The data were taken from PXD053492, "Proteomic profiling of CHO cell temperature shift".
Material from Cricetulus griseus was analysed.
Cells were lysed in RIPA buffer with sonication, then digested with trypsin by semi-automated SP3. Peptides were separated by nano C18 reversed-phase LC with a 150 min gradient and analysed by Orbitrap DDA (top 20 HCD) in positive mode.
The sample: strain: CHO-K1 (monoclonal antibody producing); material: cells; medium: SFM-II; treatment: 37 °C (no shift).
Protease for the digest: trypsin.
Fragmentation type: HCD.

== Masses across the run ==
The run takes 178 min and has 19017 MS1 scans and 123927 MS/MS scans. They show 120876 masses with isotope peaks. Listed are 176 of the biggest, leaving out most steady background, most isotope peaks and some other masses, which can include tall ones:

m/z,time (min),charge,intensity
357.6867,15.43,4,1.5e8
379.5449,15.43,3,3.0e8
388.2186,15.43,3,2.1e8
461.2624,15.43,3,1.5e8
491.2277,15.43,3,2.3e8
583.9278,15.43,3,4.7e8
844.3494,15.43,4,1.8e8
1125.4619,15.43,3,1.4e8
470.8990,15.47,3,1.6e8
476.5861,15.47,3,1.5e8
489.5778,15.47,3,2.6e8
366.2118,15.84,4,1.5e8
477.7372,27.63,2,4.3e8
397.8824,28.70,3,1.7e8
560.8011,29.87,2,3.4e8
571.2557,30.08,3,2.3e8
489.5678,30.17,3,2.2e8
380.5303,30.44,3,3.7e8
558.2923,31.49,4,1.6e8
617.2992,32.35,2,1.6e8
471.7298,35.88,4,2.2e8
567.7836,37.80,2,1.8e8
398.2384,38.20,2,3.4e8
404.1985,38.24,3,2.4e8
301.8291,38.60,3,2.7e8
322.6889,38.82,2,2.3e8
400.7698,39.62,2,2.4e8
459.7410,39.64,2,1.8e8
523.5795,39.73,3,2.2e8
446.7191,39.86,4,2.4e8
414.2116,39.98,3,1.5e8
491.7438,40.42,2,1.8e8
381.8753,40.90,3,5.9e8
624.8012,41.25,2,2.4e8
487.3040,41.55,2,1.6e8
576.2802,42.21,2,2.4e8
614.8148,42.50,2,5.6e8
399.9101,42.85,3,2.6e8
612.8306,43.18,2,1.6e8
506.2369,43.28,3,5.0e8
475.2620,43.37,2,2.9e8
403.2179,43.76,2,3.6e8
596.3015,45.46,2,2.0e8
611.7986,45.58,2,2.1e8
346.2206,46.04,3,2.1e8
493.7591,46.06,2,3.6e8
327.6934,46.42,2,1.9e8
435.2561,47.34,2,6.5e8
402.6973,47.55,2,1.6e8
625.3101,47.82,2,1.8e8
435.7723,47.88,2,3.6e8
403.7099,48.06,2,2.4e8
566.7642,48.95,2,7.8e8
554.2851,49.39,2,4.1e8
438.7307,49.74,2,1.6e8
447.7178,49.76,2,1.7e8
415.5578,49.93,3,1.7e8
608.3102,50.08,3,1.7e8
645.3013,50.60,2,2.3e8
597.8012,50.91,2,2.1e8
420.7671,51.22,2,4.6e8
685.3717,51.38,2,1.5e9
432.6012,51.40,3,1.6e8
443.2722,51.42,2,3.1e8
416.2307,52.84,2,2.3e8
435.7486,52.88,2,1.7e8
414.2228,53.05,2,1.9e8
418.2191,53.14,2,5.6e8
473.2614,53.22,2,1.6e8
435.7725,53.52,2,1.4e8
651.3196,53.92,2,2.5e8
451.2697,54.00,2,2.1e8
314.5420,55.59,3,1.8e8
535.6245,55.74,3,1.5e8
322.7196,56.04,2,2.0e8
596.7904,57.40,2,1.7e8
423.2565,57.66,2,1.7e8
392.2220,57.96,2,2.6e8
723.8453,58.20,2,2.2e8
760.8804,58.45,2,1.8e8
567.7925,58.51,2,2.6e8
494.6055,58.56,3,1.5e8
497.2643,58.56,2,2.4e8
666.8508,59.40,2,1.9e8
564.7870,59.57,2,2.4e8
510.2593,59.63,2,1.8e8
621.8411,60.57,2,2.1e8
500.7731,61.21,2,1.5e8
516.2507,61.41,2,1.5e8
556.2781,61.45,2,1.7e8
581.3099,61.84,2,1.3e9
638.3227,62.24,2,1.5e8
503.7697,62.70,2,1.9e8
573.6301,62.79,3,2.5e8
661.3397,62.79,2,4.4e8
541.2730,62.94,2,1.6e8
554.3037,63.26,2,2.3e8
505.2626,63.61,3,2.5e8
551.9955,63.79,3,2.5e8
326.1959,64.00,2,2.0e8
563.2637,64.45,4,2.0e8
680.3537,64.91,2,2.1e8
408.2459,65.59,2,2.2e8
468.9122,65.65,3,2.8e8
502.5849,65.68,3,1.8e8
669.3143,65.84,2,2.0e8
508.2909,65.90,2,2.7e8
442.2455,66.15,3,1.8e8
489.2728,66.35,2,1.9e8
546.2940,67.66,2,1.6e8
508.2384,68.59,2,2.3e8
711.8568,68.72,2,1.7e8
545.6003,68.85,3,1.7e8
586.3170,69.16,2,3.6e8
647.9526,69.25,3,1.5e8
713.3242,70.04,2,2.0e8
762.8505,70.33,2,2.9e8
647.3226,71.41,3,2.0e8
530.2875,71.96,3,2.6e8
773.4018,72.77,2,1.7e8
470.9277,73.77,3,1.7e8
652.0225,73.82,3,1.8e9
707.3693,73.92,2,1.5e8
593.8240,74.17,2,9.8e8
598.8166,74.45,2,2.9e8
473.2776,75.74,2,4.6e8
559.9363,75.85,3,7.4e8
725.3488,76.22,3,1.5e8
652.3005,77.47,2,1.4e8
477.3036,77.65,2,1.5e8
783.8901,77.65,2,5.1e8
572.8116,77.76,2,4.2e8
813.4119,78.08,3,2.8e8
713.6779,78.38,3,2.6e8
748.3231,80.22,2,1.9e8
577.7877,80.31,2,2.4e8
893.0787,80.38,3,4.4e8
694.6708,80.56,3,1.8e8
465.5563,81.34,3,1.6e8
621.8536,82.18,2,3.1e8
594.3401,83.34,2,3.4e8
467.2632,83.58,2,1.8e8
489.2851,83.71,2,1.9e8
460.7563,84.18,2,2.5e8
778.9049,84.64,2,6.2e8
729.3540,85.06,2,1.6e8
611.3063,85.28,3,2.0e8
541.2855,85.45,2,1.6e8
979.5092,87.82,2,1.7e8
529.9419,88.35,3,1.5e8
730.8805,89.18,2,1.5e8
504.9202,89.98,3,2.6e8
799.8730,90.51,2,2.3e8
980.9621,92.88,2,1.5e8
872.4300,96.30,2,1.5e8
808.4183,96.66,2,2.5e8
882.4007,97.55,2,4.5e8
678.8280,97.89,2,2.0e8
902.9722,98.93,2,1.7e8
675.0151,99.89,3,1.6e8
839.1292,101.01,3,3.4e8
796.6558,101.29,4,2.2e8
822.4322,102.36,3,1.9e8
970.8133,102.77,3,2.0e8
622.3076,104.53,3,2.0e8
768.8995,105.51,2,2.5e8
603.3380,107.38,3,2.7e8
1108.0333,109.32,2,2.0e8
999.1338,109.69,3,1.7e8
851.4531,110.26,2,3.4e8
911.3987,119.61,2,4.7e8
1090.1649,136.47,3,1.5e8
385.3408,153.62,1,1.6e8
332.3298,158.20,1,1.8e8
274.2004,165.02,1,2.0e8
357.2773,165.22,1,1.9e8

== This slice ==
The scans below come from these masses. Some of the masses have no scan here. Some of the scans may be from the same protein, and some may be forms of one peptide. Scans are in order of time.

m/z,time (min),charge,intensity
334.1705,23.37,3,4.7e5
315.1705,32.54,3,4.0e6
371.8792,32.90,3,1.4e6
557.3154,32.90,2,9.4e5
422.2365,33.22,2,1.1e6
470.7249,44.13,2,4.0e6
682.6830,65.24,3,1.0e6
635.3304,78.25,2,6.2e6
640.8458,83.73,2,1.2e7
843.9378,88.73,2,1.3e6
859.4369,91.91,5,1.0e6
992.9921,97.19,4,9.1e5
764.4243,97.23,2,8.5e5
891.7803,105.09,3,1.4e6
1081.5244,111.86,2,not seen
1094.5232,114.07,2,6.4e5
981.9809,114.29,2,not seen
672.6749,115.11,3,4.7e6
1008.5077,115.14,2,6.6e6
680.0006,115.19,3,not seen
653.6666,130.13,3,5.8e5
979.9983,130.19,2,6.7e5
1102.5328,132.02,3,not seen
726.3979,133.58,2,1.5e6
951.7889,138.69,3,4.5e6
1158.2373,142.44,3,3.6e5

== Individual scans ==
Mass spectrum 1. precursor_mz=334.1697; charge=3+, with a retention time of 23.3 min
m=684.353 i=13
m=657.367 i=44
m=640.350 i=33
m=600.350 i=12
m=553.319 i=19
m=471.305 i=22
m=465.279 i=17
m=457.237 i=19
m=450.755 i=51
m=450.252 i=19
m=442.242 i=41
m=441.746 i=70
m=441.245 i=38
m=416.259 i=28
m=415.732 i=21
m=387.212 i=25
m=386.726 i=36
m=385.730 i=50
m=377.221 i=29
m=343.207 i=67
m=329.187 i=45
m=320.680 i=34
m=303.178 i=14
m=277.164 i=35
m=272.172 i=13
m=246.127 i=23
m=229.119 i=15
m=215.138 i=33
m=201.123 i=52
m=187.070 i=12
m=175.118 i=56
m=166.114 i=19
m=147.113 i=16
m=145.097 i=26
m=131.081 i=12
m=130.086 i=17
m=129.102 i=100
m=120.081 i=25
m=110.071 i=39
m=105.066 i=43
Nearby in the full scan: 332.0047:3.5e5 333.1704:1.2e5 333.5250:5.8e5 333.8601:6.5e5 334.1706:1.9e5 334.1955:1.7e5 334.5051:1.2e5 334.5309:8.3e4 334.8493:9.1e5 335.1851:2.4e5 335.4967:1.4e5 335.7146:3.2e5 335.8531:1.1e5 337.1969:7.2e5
Suggested sequence: SC(+57.02)LSHLQR (99%)
From: Protein zwilch (Zwilch, A0A8C2MFH8)
Peak annotations:
110.071 → imm. H
175.118 → y1+
277.164 → y4++
303.178 → y2+
320.680 → y5++
377.221 → y6++
416.259 → y3+
457.237 → y7++
553.319 → y4+
640.350 → y5+
Probable second peptide in the scan: VELGEKPAR, charge 3, m/z 333.52; its peaks: b2+ 229.119, y3+ 343.207, y4+ 471.305, y5+ 600.350, y6+ 657.367

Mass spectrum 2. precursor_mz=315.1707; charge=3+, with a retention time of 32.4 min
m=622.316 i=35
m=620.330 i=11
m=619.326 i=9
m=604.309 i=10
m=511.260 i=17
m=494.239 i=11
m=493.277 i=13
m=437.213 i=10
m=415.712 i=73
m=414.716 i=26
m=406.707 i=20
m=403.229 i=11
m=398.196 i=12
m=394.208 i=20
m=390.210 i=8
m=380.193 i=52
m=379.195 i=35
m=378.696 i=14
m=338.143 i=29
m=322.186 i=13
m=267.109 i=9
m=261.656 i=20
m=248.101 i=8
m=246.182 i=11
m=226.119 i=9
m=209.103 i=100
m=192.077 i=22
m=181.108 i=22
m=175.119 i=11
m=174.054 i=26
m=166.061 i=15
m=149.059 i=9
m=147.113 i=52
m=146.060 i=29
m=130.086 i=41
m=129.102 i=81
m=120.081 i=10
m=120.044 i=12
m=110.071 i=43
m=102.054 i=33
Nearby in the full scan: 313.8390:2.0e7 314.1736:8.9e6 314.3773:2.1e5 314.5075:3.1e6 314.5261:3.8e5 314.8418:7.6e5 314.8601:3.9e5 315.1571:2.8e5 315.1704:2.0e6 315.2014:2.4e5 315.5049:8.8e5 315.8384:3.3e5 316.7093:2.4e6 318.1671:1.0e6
Suggested sequence: HELIEFR (95%)
From: Clathrin heavy chain (Cltc, A0A9J7GCS2)
Peak annotations:
102.054 → imm. E
110.071 → imm. H
120.081 → imm. F
175.119 → y1+
226.119 → y3++
267.109 → b2+
322.186 → y2+
380.193 → b3+
493.277 → b4+
604.309 → b5-H2O+
622.316 → b5+

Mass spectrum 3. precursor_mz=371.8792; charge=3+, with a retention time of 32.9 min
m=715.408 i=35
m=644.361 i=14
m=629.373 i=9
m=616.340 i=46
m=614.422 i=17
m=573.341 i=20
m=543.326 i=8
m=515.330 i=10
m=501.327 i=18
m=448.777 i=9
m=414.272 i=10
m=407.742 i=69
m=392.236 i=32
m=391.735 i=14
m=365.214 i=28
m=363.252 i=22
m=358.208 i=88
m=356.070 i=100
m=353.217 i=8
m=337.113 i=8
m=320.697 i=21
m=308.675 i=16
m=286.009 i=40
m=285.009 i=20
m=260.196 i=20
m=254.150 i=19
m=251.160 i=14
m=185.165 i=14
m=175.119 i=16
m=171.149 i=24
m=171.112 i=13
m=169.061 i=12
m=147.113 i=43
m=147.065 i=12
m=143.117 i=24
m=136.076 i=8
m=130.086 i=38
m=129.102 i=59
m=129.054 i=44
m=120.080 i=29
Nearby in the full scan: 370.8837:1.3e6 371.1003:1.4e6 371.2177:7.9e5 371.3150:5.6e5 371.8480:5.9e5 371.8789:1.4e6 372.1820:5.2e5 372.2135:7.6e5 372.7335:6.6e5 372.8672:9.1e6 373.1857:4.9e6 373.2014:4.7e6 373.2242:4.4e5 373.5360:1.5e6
Suggested sequence: EGIVVDRPTK (99%)
From: 28S rRNA (uridine-N(3))-methyltransferase (LOC100770213, A0A8C2MVW1)
Peak annotations:
129.102 → y1-H2O+
130.086 → y1-NH3+
147.113 → y1+
169.061 → b2-H2O+
251.160 → y4++
308.675 → y5++
358.208 → y6++
407.742 → y7++
616.340 → y5+
715.408 → y6+

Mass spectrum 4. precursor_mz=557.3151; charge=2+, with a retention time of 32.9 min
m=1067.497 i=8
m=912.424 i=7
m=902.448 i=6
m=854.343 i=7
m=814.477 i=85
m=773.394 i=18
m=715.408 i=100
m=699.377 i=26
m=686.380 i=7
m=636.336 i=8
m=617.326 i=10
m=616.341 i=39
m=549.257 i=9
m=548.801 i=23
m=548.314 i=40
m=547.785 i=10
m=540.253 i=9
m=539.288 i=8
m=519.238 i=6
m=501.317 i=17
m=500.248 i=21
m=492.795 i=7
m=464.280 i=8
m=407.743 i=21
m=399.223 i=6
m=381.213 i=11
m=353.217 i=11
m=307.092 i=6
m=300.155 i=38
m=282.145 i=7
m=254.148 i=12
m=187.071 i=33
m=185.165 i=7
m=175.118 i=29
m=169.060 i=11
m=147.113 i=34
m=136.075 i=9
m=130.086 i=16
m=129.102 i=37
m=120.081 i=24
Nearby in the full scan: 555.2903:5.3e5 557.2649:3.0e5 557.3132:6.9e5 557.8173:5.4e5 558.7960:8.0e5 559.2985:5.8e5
The same neutral mass as scan 3, at another charge and at about the same time. The peaks in common include that scan's y1+, y5+, y6+ and y7++.
Suggested sequence: EGIVVDRPTK (99%)
From: 28S rRNA (uridine-N(3))-methyltransferase (LOC100770213, A0A8C2MVW1)
Peak annotations:
129.102 → y1-H2O+
130.086 → y1-NH3+
147.113 → y1+
169.060 → b2-H2O+
187.071 → b2+
282.145 → b3-H2O+
300.155 → b3+
381.213 → b4-H2O+
399.223 → b4+
407.743 → y7++
464.280 → y8++
492.795 → y9++
501.317 → y4+
548.314 → precursor-H2O++
548.801 → precursor-NH3++
616.341 → y5+
715.408 → y6+
814.477 → y7+

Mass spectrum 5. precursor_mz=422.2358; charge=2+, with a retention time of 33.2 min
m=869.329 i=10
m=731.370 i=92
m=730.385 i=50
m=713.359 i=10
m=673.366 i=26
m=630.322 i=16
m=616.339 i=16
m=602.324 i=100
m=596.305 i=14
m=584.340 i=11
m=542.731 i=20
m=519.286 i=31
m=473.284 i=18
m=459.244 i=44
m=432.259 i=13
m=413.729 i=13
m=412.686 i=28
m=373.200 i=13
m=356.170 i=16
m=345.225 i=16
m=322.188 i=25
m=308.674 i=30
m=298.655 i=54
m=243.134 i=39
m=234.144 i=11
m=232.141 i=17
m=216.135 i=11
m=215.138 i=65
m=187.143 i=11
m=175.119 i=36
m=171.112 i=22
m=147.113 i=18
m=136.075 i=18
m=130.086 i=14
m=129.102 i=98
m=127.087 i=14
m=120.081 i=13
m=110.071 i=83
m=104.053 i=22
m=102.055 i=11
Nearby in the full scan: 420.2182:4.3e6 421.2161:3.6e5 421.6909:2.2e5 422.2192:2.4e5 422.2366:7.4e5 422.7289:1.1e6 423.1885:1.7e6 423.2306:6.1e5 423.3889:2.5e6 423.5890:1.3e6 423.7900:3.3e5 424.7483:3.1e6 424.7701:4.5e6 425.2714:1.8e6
Suggested sequence: LGGPSGSLR (99%)
From: Tether containing UBX domain for GLUT4 (Aspscr1, A0A8C2MT82)
Peak annotations:
171.112 → b2+
175.119 → y1+
308.674 → y6++
413.729 → precursor-NH3++
432.259 → y4+
519.286 → y5+
616.339 → y6+
673.366 → y7+
713.359 → y8-NH3+
730.385 → y8+

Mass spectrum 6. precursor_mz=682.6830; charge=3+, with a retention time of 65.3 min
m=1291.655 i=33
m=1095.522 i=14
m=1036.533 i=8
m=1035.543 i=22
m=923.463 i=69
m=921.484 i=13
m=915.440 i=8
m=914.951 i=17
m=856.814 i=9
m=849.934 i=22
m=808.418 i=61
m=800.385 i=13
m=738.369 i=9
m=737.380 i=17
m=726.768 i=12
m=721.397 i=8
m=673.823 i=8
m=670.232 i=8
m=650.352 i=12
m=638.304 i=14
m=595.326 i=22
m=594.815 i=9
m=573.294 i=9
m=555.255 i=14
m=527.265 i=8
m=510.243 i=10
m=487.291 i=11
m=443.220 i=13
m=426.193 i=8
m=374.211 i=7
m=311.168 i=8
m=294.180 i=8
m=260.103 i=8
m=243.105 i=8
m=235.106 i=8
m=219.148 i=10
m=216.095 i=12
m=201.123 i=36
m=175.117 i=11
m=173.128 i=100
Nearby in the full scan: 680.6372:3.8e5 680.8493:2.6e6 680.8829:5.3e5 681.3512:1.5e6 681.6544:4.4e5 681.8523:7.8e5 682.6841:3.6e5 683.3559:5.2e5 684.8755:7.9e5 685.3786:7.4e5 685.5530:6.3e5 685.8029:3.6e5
Suggested sequence: TVFVGNHPVSGTEAYIAQR (99%)
From: Phospholipid-transporting ATPase (Atp11c, A0A9J7GL59)
Peak annotations:
173.128 → a2+
175.117 → y1+
201.123 → b2+
235.106 → int(AY)
374.211 → y3+
487.291 → y4+
650.352 → y5+
721.397 → y6+
737.380 → b7-H2O+
738.369 → b7-NH3+
800.385 → y15++
849.934 → y16++
914.951 → y17-NH3++
923.463 → y17++
1095.522 → y10+
1291.655 → y12+

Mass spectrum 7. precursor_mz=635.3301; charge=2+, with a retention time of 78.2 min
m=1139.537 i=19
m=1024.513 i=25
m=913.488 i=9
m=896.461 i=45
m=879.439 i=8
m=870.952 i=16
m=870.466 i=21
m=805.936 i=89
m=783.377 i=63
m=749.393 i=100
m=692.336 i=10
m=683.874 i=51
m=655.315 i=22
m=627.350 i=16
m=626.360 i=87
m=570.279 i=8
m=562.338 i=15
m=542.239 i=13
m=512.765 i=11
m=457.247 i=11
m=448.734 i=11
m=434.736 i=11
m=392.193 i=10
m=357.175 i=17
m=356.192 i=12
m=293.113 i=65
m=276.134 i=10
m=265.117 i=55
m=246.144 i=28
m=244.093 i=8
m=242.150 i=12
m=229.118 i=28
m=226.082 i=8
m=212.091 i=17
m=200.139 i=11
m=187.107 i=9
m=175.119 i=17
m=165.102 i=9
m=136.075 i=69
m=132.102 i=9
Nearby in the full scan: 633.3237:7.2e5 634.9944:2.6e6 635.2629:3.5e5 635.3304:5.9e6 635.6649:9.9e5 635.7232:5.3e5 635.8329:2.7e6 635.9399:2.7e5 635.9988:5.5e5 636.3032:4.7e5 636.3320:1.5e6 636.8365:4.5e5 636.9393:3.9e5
Suggested sequence: FQEHLQLQNL (99%)
From: Clathrin heavy chain (Cltc, A0A9J7GCS2)
Peak annotations:
132.102 → y1+
229.118 → y2-NH3+
246.144 → y2+
276.134 → b2+
356.192 → y3-H2O+
357.175 → y3-NH3+
392.193 → b6++
448.734 → b7++
512.765 → b8++
542.239 → b4+
655.315 → b5+
783.377 → b6+
879.439 → b7-NH3+
896.461 → b7+
1024.513 → b8+

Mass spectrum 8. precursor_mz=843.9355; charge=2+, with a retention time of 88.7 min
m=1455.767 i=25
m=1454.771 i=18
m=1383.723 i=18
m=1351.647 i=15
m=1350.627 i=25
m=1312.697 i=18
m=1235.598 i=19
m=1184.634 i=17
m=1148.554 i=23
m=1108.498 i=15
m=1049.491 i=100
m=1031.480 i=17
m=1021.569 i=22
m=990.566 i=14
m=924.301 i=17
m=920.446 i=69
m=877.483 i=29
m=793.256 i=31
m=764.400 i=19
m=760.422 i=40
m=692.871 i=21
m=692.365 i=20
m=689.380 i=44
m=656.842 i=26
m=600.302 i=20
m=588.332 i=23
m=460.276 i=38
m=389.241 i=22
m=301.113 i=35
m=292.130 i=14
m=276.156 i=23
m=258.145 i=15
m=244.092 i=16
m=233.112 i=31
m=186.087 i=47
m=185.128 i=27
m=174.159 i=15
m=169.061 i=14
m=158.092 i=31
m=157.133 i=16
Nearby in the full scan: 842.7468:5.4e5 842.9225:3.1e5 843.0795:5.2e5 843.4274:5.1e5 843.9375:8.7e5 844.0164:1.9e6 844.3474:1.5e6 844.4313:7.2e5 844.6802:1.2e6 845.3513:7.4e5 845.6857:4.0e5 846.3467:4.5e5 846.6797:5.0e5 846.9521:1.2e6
Suggested sequence: LASTLVHLGEYQAAVD (80%); else anything else (20%)
From: Clathrin heavy chain (Cltc, A0A9J7GCS2), if the peptide is right
Peak annotations:
157.133 → a2+
185.128 → b2+
233.112 → y2+
656.842 → b12++
692.365 → b13++
692.871 → b13++ M+1
1021.569 → b10+
1184.634 → b11+
1312.697 → b12+
1383.723 → b13+
1454.771 → b14+
1455.767 → b14+ M+1

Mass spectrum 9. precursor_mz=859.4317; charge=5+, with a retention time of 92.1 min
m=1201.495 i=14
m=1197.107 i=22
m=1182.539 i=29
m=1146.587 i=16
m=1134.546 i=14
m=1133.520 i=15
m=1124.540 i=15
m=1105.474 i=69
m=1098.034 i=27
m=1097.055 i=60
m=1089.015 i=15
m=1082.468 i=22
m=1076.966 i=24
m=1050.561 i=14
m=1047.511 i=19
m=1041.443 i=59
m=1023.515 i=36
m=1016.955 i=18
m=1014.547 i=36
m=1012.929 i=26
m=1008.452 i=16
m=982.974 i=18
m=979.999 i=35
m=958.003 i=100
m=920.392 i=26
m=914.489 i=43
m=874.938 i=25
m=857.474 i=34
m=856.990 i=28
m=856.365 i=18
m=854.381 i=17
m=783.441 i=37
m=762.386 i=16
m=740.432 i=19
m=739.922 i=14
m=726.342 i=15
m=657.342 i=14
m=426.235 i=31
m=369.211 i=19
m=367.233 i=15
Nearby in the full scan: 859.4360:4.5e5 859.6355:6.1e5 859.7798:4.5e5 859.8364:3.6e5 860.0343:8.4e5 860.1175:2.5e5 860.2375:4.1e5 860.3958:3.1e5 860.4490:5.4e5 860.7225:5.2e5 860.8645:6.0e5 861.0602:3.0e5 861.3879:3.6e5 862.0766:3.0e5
Suggested sequence: VLLEKEETSHVEEPQSEETAISDFSTGENVRPLALPVGR (90%)
From: Protein zwilch (Zwilch, A0A8C2MFH8)
Peak annotations:
367.233 → int(LPVG)
739.922 → y14++
762.386 → b13++
783.441 → y15++
856.990 → y16++
874.938 → b15++
914.489 → y17++
958.003 → y18++
982.974 → b17++
1014.547 → y19++
1047.511 → b18++
1089.015 → b19-H2O++
1098.034 → b19++
1124.540 → b20-H2O++
1133.520 → b20++

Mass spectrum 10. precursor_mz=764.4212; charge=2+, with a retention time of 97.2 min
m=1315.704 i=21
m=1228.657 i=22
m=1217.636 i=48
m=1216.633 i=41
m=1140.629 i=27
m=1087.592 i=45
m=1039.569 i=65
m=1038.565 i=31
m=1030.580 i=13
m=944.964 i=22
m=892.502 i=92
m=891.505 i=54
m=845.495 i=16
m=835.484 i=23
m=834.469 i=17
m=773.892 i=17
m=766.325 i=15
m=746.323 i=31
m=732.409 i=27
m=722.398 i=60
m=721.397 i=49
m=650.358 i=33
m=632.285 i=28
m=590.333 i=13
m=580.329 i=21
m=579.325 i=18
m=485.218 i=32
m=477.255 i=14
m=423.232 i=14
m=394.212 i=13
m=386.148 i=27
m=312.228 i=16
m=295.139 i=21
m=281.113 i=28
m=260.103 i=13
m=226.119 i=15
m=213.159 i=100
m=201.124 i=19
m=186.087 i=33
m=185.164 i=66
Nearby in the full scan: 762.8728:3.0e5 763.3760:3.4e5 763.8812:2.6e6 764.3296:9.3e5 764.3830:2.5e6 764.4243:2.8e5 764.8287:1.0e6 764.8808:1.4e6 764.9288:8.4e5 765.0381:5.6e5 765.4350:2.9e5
Suggested sequence: VIVEGGGALAALQAMK (90%)
From: Armadillo repeat-containing protein 6 (Armc6, A0A9J7J5U2)
Peak annotations:
185.164 → a2+
213.159 → b2+
312.228 → b3+
477.255 → y4+
590.333 → y5+
732.409 → y7+
845.495 → y8+
1030.580 → y11+
1087.592 → y12+
1216.633 → y13+
1217.636 → y13+ M+1
1315.704 → y14+
Probable second peptide in the scan: ANDSTFGLAAGVFTR, charge 2, m/z 763.88; its peaks: b2+ 186.087, y3+ 423.232, y5+ 579.325, y6+ 650.358, y7+ 721.397, y9+ 891.505

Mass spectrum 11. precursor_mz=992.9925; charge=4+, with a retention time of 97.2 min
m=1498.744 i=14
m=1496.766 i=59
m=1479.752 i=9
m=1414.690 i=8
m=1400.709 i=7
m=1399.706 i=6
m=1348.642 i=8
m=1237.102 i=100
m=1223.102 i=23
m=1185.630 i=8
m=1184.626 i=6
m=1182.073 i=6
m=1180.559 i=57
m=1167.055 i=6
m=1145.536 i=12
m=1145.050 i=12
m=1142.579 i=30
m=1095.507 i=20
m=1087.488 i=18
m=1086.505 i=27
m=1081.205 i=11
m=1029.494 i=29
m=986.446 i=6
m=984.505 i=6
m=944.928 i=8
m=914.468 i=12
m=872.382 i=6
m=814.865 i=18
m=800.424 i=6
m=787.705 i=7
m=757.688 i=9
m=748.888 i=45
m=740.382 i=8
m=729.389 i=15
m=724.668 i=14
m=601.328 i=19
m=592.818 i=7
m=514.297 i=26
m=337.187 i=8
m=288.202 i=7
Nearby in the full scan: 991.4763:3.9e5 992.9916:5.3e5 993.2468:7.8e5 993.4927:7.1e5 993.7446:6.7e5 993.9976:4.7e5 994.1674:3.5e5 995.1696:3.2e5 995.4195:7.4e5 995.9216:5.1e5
Suggested sequence: RQEEEEAAQSEQGRPYTLSVALPGSILDNAQSPELR (90%)
From: 28S rRNA (uridine-N(3))-methyltransferase (LOC100770213, A0A8C2MVW1)
Peak annotations:
288.202 → y2+
514.297 → y4+
601.328 → y5+
729.389 → y6+
740.382 → y14-NH3++
748.888 → y14++
800.424 → y7+
814.865 → b14++
872.382 → b7+
914.468 → y8+
944.928 → b16++
986.446 → b17-H2O++
1029.494 → y9+
1086.505 → b19-H2O++
1095.507 → b19++
1142.579 → y10+
1145.050 → b20++
1180.559 → b21++
1237.102 → b22++
1348.642 → b25-H2O++
1399.706 → y13+
1400.709 → y13+ M+1
1479.752 → y14-NH3+
1496.766 → y14+

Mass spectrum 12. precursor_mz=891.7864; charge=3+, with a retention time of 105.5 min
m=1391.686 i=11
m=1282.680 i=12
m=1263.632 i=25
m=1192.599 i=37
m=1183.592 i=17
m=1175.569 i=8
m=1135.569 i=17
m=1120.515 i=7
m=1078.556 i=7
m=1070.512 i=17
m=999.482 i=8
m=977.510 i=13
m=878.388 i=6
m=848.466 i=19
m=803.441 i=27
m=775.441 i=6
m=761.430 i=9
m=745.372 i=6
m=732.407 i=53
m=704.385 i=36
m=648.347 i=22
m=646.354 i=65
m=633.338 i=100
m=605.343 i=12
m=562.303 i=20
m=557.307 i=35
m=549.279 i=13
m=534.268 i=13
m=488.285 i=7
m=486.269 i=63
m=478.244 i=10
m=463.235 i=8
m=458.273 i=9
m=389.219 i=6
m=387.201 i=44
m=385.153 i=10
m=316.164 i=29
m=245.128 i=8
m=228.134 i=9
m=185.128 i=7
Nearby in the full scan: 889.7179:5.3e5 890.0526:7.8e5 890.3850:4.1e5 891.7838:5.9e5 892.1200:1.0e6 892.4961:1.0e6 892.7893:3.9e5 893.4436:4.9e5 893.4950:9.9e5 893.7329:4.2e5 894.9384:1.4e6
Suggested sequence: AIAGNDDVKDAIVQAGGTESIVAAMTR (99%)
From: Armadillo repeat-containing protein 6 (Armc6, A0A9J7J5U2)
Peak annotations:
185.128 → b2+
316.164 → y6-NH3++
478.244 → y4+
549.279 → y5+
648.347 → y6+
761.430 → y7+
848.466 → y8+
977.510 → y9+
999.482 → b10+
1070.512 → b11+
1078.556 → y10+
1135.569 → y11+
1175.569 → y12-NH3+
1183.592 → b12+
1192.599 → y12+
1263.632 → y13+
1282.680 → b13+
1391.686 → y14+

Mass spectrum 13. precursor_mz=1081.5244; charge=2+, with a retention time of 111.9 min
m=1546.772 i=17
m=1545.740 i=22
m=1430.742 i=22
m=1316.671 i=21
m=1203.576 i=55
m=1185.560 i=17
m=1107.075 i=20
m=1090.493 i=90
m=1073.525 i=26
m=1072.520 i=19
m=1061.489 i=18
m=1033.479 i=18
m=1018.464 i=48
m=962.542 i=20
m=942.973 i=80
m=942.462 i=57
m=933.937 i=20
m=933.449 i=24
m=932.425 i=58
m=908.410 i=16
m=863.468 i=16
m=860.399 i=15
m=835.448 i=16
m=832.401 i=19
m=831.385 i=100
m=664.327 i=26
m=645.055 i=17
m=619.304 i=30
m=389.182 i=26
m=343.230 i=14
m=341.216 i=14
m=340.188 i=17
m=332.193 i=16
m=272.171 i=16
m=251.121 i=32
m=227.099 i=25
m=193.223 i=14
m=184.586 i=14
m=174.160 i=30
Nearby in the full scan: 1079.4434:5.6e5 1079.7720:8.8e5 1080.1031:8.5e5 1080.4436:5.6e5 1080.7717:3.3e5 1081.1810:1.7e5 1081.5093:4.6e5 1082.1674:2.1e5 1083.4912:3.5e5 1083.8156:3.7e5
Suggested sequence: MFPELNNLLGTTPDGTEQGK (90%)
From: Elongator complex protein 6 (I79_011290, G3HKR1)
Peak annotations:
251.121 → a2+
332.193 → y3+
340.188 → int(PEL)
341.216 → int(NLL)
619.304 → y6+
831.385 → y8+
932.425 → y9+
933.449 → y18-H2O++
942.462 → y18++
1033.479 → y10+
1072.520 → precursor-H2O++
1090.493 → y11+
1185.560 → y12-H2O+
1203.576 → y12+
1316.671 → y13+

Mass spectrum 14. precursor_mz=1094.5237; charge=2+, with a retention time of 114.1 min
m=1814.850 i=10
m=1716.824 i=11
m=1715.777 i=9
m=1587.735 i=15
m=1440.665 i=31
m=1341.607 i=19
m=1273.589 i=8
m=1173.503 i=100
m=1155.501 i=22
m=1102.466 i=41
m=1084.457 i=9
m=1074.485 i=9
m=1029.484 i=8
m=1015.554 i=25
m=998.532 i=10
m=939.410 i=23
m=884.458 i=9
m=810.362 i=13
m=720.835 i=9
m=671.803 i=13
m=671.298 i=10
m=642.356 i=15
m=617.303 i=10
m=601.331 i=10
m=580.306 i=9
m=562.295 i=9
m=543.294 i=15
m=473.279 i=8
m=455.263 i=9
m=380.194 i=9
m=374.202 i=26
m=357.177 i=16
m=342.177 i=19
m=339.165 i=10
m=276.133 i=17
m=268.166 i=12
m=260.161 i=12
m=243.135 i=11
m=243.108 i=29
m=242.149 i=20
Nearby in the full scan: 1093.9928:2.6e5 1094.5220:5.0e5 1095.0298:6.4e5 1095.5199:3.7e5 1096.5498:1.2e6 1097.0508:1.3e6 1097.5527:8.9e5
Suggested sequence: ELHSIDDEYAPAVFQVNQL (99%)
From: Glycosylated lysosomal membrane protein (Glmp, G3HG87)
Peak annotations:
242.149 → y2-H2O+
243.108 → int(NQ)
243.135 → b2+
260.161 → y2+
268.166 → int(PAV)
276.133 → int(FQ)
342.177 → int(QVN)
357.177 → y3-NH3+
374.202 → y3+
380.194 → b3+
455.263 → y4-H2O+
473.279 → y4+
543.294 → int(PAVFQ)
562.295 → b5-H2O+
580.306 → b5+
601.331 → y5+
642.356 → int(PAVFQV)
671.298 → b12++
671.803 → b12++ M+1
720.835 → b13++
810.362 → b7+
939.410 → b8+
998.532 → y9-NH3+
1015.554 → y9+
1084.457 → b9-H2O+
1102.466 → b9+
1155.501 → b10-H2O+
1173.503 → b10+
1341.607 → b12+
1440.665 → b13+
1587.735 → b14+
1715.777 → b15+
1814.850 → b16+

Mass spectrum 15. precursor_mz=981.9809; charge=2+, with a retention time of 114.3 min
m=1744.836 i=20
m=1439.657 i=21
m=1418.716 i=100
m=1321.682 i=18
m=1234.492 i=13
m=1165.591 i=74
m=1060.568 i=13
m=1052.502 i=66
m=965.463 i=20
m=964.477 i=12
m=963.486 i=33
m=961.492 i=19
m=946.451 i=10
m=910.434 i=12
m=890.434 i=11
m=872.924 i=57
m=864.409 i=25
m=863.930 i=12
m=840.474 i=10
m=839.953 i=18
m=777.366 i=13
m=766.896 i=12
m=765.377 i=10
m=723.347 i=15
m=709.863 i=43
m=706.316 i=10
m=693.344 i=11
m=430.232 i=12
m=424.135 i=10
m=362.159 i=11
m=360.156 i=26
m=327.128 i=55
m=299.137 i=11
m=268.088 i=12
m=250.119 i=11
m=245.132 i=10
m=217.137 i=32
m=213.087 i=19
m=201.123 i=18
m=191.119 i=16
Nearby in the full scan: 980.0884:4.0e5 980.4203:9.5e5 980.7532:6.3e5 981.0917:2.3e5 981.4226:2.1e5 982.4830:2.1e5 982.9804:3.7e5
Suggested sequence: AFPDNPGVLSELC(+57.02)STLSR (99%)
From: Armadillo repeat-containing protein 6 (Armc6, A0A9J7J5U2)
Peak annotations:
191.119 → a2+
201.123 → int(LS)
213.087 → int(PD)
327.128 → int(PDN)
360.156 → int(FPD)
706.316 → y6-NH3+
709.863 → y13++
723.347 → y6+
766.896 → y14++
863.930 → y16-H2O++
864.409 → y16-NH3++
872.924 → y16++
946.451 → y17++
965.463 → y8+
1052.502 → y9+
1165.591 → y10+
1321.682 → y12+
1418.716 → y13+
1744.836 → y16+

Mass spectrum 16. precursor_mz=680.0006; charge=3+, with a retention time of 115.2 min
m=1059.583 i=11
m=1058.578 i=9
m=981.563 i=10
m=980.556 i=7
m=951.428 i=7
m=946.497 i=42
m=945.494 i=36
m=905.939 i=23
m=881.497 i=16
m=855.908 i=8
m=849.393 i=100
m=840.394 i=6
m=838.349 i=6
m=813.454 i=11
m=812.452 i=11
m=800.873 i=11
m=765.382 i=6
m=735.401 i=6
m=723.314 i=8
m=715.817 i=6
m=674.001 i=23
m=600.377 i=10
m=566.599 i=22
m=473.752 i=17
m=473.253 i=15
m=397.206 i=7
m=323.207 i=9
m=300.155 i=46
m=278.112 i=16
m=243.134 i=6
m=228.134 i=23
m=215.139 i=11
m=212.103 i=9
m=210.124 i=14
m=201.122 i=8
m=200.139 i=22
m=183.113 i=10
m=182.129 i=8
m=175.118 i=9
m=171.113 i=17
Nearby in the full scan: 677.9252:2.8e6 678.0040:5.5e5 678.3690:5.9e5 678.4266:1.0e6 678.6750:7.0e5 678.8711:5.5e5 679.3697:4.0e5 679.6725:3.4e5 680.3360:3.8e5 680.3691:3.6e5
Suggested sequence: QVIPGLEQSLLDMC(+57.02)VGEK with a sodium ion in place of a proton (+21.982 Da) (unlocalised) (40%); else anything else (60%)
From: peptidylprolyl isomerase (Fkbp11, G3I6J6), if the peptide is right
Peak annotations:
171.113 → int(GL)
183.113 → int(SL-H2O)
200.139 → a2+
201.122 → int(SL)
210.124 → b2-H2O+
228.134 → b2+
323.207 → b3-H2O+
566.599 → y15+++
674.001 → precursor-H2O+++
715.817 → y12++
723.314 → y6+
800.873 → y14++
838.349 → y7+
840.394 → y15-H2O++
849.393 → y15++
905.939 → y16++
951.428 → y8+

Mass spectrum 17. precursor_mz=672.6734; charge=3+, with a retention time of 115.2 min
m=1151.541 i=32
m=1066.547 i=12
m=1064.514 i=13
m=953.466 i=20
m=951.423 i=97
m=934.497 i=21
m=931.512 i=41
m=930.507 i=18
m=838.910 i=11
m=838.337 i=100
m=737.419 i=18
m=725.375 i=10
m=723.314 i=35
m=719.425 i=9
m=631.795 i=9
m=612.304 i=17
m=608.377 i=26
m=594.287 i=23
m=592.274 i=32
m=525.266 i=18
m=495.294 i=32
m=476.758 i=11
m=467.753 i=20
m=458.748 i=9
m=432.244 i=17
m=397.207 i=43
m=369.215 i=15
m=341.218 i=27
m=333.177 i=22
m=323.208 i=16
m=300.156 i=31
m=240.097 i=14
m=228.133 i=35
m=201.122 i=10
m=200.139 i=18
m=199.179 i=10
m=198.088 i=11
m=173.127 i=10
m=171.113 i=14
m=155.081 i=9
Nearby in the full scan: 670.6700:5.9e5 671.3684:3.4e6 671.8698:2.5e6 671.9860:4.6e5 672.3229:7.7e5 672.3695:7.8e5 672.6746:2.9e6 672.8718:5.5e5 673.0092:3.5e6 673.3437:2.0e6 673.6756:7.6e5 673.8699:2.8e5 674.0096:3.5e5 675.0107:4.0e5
Suggested sequence: QVIPGLEQSLLDMC(+57.02)VGEK (99%)
From: peptidylprolyl isomerase (Fkbp11, G3I6J6)
Peak annotations:
155.081 → int(PG)
171.113 → int(GL)
173.127 → int(SL-CO)
200.139 → a2+
201.122 → int(SL)
228.133 → b2+
300.156 → int(GLE)
323.208 → b3-H2O+
333.177 → y3+
341.218 → b3+
397.207 → int(PGLE)
432.244 → y4+
495.294 → b5+
525.266 → int(PGLEQ)
592.274 → y5+
608.377 → b6+
631.795 → y11-NH3++
723.314 → y6+
737.419 → b7+
838.337 → y7+
934.497 → b9-H2O+
951.423 → y8+
1064.514 → y9+
1151.541 → y10+

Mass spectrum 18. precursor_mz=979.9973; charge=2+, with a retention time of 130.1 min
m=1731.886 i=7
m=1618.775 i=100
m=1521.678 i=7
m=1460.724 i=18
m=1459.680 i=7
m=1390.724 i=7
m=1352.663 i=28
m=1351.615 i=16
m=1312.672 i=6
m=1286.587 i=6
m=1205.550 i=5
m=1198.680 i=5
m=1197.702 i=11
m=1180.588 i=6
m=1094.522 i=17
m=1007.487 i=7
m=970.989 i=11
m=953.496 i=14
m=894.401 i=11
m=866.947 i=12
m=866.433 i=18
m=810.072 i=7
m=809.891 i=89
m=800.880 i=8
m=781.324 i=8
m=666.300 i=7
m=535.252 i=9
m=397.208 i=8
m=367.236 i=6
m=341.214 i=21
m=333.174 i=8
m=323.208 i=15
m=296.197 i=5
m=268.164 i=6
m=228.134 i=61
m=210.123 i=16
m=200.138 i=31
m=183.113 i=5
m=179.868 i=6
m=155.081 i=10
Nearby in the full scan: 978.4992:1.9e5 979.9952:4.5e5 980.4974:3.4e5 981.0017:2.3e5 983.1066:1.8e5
Against scan 17, this peptide measures about 57.02 Da lighter. The peaks in common include that scan's b2+, b3+ and y3+. Shifted by that mass: scan 17's y5+ to 535.252, y6+ to 666.300, y7+ to 781.324, y8+ to 894.401, y9+ to 1007.487.
Suggested sequence: QVIPGLEQSLLDMCVGEK (99%)
From: peptidylprolyl isomerase (Fkbp11, G3I6J6)
Peak annotations:
155.081 → int(PG)
200.138 → a2+
210.123 → b2-H2O+
228.134 → b2+
268.164 → int(IPG)
323.208 → b3-H2O+
333.174 → y3+
341.214 → b3+
397.208 → int(PGLE)
535.252 → y5+
666.300 → y6+
781.324 → y7+
800.880 → y15-H2O++
809.891 → y15++
866.433 → y16++
894.401 → y8+
970.989 → precursor-H2O++
1007.487 → y9+
1094.522 → y10+
1205.550 → y11-NH3+
1351.615 → y12+
1618.775 → y15+

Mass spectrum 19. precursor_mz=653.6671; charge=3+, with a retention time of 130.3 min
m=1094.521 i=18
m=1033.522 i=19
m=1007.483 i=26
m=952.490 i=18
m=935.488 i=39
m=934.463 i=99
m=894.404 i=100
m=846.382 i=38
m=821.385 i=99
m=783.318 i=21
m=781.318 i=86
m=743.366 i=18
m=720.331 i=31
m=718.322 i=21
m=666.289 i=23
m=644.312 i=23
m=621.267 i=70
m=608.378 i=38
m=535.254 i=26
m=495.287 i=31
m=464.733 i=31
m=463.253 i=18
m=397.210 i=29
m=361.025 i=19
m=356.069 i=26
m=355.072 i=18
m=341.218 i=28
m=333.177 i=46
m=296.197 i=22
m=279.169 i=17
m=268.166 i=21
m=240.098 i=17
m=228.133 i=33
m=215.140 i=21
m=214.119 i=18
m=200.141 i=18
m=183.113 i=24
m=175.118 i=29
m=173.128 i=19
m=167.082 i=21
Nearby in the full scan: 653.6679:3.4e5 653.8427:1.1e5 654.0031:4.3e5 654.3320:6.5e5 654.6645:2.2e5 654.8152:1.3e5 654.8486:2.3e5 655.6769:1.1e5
The same neutral mass as scan 18, in a different charge state and at about the same time. Recurring here: that scan's b3+, y3+, y5+, y6+, y7+, y8+, y9+ and y10+.
Suggested sequence: QVIPGLEQSLLDMCVGEK (99%)
From: peptidylprolyl isomerase (Fkbp11, G3I6J6)
Peak annotations:
200.141 → a2+
228.133 → b2+
268.166 → int(IPG)
333.177 → y3+
341.218 → b3+
397.210 → int(PGLE)
495.287 → b5+
535.254 → y5+
608.378 → b6+
666.289 → y6+
781.318 → y7+
894.404 → y8+
935.488 → b9-NH3+
1007.483 → y9+
1094.521 → y10+

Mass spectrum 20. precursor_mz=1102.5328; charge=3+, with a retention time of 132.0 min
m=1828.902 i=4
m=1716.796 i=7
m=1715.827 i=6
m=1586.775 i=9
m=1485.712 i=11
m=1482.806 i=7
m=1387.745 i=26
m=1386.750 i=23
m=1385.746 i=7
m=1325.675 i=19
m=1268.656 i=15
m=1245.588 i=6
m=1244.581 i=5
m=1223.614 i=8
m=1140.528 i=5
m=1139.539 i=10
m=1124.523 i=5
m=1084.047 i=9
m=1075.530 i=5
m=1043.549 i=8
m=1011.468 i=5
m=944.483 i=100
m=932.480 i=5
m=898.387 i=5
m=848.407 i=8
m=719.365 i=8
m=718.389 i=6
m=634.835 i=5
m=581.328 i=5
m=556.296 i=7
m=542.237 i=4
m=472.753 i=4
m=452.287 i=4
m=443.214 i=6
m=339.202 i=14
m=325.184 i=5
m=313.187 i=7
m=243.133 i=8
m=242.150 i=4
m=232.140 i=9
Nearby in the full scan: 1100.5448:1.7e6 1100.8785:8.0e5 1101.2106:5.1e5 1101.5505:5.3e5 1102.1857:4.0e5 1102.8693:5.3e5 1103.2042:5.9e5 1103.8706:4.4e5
Suggested sequence: LEEALYEYQPLQIETC(+57.02)GPQVPELEMLGR (99%)
From: CDK-activating kinase assembly factor MAT1 (Mnat1, A0A8C2M2X6)
Peak annotations:
232.140 → y2+
242.150 → int(LQ)
243.133 → b2+
325.184 → int(PQV)
339.202 → int(QPL)
443.214 → b4+
452.287 → int(PLQI)
472.753 → y8++
556.296 → b5+
581.328 → int(PLQIE)
634.835 → y11++
718.389 → y6+
719.365 → b6+
848.407 → b7+
944.483 → y8+
1011.468 → b8+
1043.549 → y9+
1075.530 → y19-NH3++
1084.047 → y19++
1139.539 → b9+
1268.656 → y11+
1325.675 → y12+
1485.712 → y13+
1586.775 → y14+
1715.827 → y15+
1828.902 → y16+

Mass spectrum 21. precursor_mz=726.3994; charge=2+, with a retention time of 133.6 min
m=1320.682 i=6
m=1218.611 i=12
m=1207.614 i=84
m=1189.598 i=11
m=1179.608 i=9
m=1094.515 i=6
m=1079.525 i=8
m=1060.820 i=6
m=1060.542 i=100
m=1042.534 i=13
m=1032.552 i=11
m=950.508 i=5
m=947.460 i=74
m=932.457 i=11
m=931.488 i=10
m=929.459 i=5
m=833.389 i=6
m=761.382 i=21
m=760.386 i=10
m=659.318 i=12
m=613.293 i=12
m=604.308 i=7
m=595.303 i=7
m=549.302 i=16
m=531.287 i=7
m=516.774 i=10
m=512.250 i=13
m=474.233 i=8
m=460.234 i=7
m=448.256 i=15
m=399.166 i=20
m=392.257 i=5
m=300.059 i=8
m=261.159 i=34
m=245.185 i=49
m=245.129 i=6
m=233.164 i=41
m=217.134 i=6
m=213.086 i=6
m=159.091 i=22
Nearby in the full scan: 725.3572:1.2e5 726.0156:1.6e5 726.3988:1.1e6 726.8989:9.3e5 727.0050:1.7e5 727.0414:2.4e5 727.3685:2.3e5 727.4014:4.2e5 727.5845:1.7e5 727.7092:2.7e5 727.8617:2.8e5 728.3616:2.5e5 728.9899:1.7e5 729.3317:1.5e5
Suggested sequence: KVGYTPDWIFLL (99%)
From: Clathrin heavy chain (Cltc, A0A9J7GCS2)
Peak annotations:
159.091 → imm. W
213.086 → int(PD)
233.164 → int(IF-CO)
245.185 → y2+
261.159 → int(IF)
392.257 → y3+
399.166 → int(PDW)
448.256 → b4+
474.233 → b8++
512.250 → int(PDWI)
531.287 → b5-H2O+
549.302 → b5+
595.303 → b10-H2O++
604.308 → b10++
659.318 → int(PDWIF)
761.382 → b7+
929.459 → b8-H2O+
947.460 → b8+
1032.552 → a9+
1042.534 → b9-H2O+
1060.542 → b9+
1189.598 → b10-H2O+
1207.614 → b10+

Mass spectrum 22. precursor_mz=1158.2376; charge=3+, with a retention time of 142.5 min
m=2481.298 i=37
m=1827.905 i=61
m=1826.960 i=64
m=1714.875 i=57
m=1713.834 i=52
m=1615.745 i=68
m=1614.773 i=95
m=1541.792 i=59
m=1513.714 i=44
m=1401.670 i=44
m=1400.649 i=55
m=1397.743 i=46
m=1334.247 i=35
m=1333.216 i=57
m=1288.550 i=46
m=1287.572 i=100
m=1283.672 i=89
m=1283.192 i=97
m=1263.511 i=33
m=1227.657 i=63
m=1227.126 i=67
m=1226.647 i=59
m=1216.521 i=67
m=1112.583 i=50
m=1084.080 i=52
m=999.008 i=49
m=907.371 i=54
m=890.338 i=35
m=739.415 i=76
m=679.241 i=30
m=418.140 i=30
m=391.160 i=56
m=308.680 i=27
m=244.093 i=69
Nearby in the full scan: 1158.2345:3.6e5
Suggested sequence: NEFC(+57.02)QEVIDLGGLGILVTLLADC(+57.02)SDHQDLVK with an M+1 precursor (99%)
From: Armadillo repeat-containing protein 6 (Armc6, A0A9J7J5U2)
Peak annotations:
244.093 → b2+
391.160 → b3+
418.140 → int(C(+57.02)QE)
679.241 → b5+
739.415 → y6+
890.338 → b7-NH3+
907.371 → b7+
999.008 → y18++
1084.080 → y20++
1112.583 → y21++
1216.521 → y10+
1226.647 → y23++
1283.192 → y24++
1287.572 → y11+
1288.550 → b11-NH3+
1400.649 → y12+
1513.714 → y13+
1614.773 → y14+
1713.834 → y15+
1826.960 → y16+

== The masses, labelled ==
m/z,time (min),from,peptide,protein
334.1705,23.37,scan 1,SC(+57.02)LSHLQR,Zwilch
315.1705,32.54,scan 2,HELIEFR,Cltc
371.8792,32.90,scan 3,EGIVVDRPTK,28S rRNA (uridine-N(3))-methyltransferase (A0A8C2MVW1)
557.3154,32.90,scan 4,EGIVVDRPTK,28S rRNA (uridine-N(3))-methyltransferase (A0A8C2MVW1)
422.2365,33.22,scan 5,LGGPSGSLR,Aspscr1
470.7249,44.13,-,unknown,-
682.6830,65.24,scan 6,TVFVGNHPVSGTEAYIAQR,Atp11c
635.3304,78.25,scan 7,FQEHLQLQNL,Cltc
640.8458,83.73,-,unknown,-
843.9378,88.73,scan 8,LASTLVHLGEYQAAVD (uncertain),"Cltc, if the peptide is right"
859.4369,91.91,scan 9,VLLEKEETSHVEEPQSEETAISDFSTGENVRPLALPVGR,Zwilch
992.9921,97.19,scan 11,RQEEEEAAQSEQGRPYTLSVALPGSILDNAQSPELR,28S rRNA (uridine-N(3))-methyltransferase (A0A8C2MVW1)
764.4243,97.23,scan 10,VIVEGGGALAALQAMK,Armc6
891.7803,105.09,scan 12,AIAGNDDVKDAIVQAGGTESIVAAMTR,Armc6
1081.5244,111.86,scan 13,MFPELNNLLGTTPDGTEQGK,Elongator complex protein 6 (G3HKR1)
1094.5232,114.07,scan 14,ELHSIDDEYAPAVFQVNQL,Glmp
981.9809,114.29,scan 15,AFPDNPGVLSELC(+57.02)STLSR,Armc6
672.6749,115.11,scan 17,QVIPGLEQSLLDMC(+57.02)VGEK,Fkbp11
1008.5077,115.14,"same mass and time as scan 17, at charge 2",QVIPGLEQSLLDMC(+57.02)VGEK,Fkbp11
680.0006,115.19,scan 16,QVIPGLEQSLLDMC(+57.02)VGEK with a sodium ion in place of a proton (+21.982 Da); the site is not settled (only a guess),"Fkbp11, if the peptide is right"
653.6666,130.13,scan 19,QVIPGLEQSLLDMCVGEK,Fkbp11
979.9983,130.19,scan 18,QVIPGLEQSLLDMCVGEK,Fkbp11
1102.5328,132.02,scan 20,LEEALYEYQPLQIETC(+57.02)GPQVPELEMLGR,Mnat1
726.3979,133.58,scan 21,KVGYTPDWIFLL,Cltc
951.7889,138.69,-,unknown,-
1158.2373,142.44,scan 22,NEFC(+57.02)QEVIDLGGLGILVTLLADC(+57.02)SDHQDLVK with an M+1 precursor,Armc6

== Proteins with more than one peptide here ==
- Scans 1 and 9: 2 peptides of Protein zwilch (Zwilch, A0A8C2MFH8). These scans cover residues 67-105 and 260-267 of its 591 residues.
- Scans 2, 7 and 21: 3 peptides of Clathrin heavy chain (Cltc, A0A9J7GCS2). These scans cover residues 9-18, 507-518 and 1502-1508 of its 1682 residues. Scan 8 may belong here too.
- Scans 3, 4 and 11: 2 peptides of 28S rRNA (uridine-N(3))-methyltransferase (LOC100770213, A0A8C2MVW1). These scans cover residues 56-91 and 189-198 of its 371 residues.
- Scans 10, 12, 15 and 22: 4 peptides of Armadillo repeat-containing protein 6 (Armc6, A0A9J7J5U2). These scans cover residues 265-282, 287-317, 325-351 and 379-394 of its 473 residues.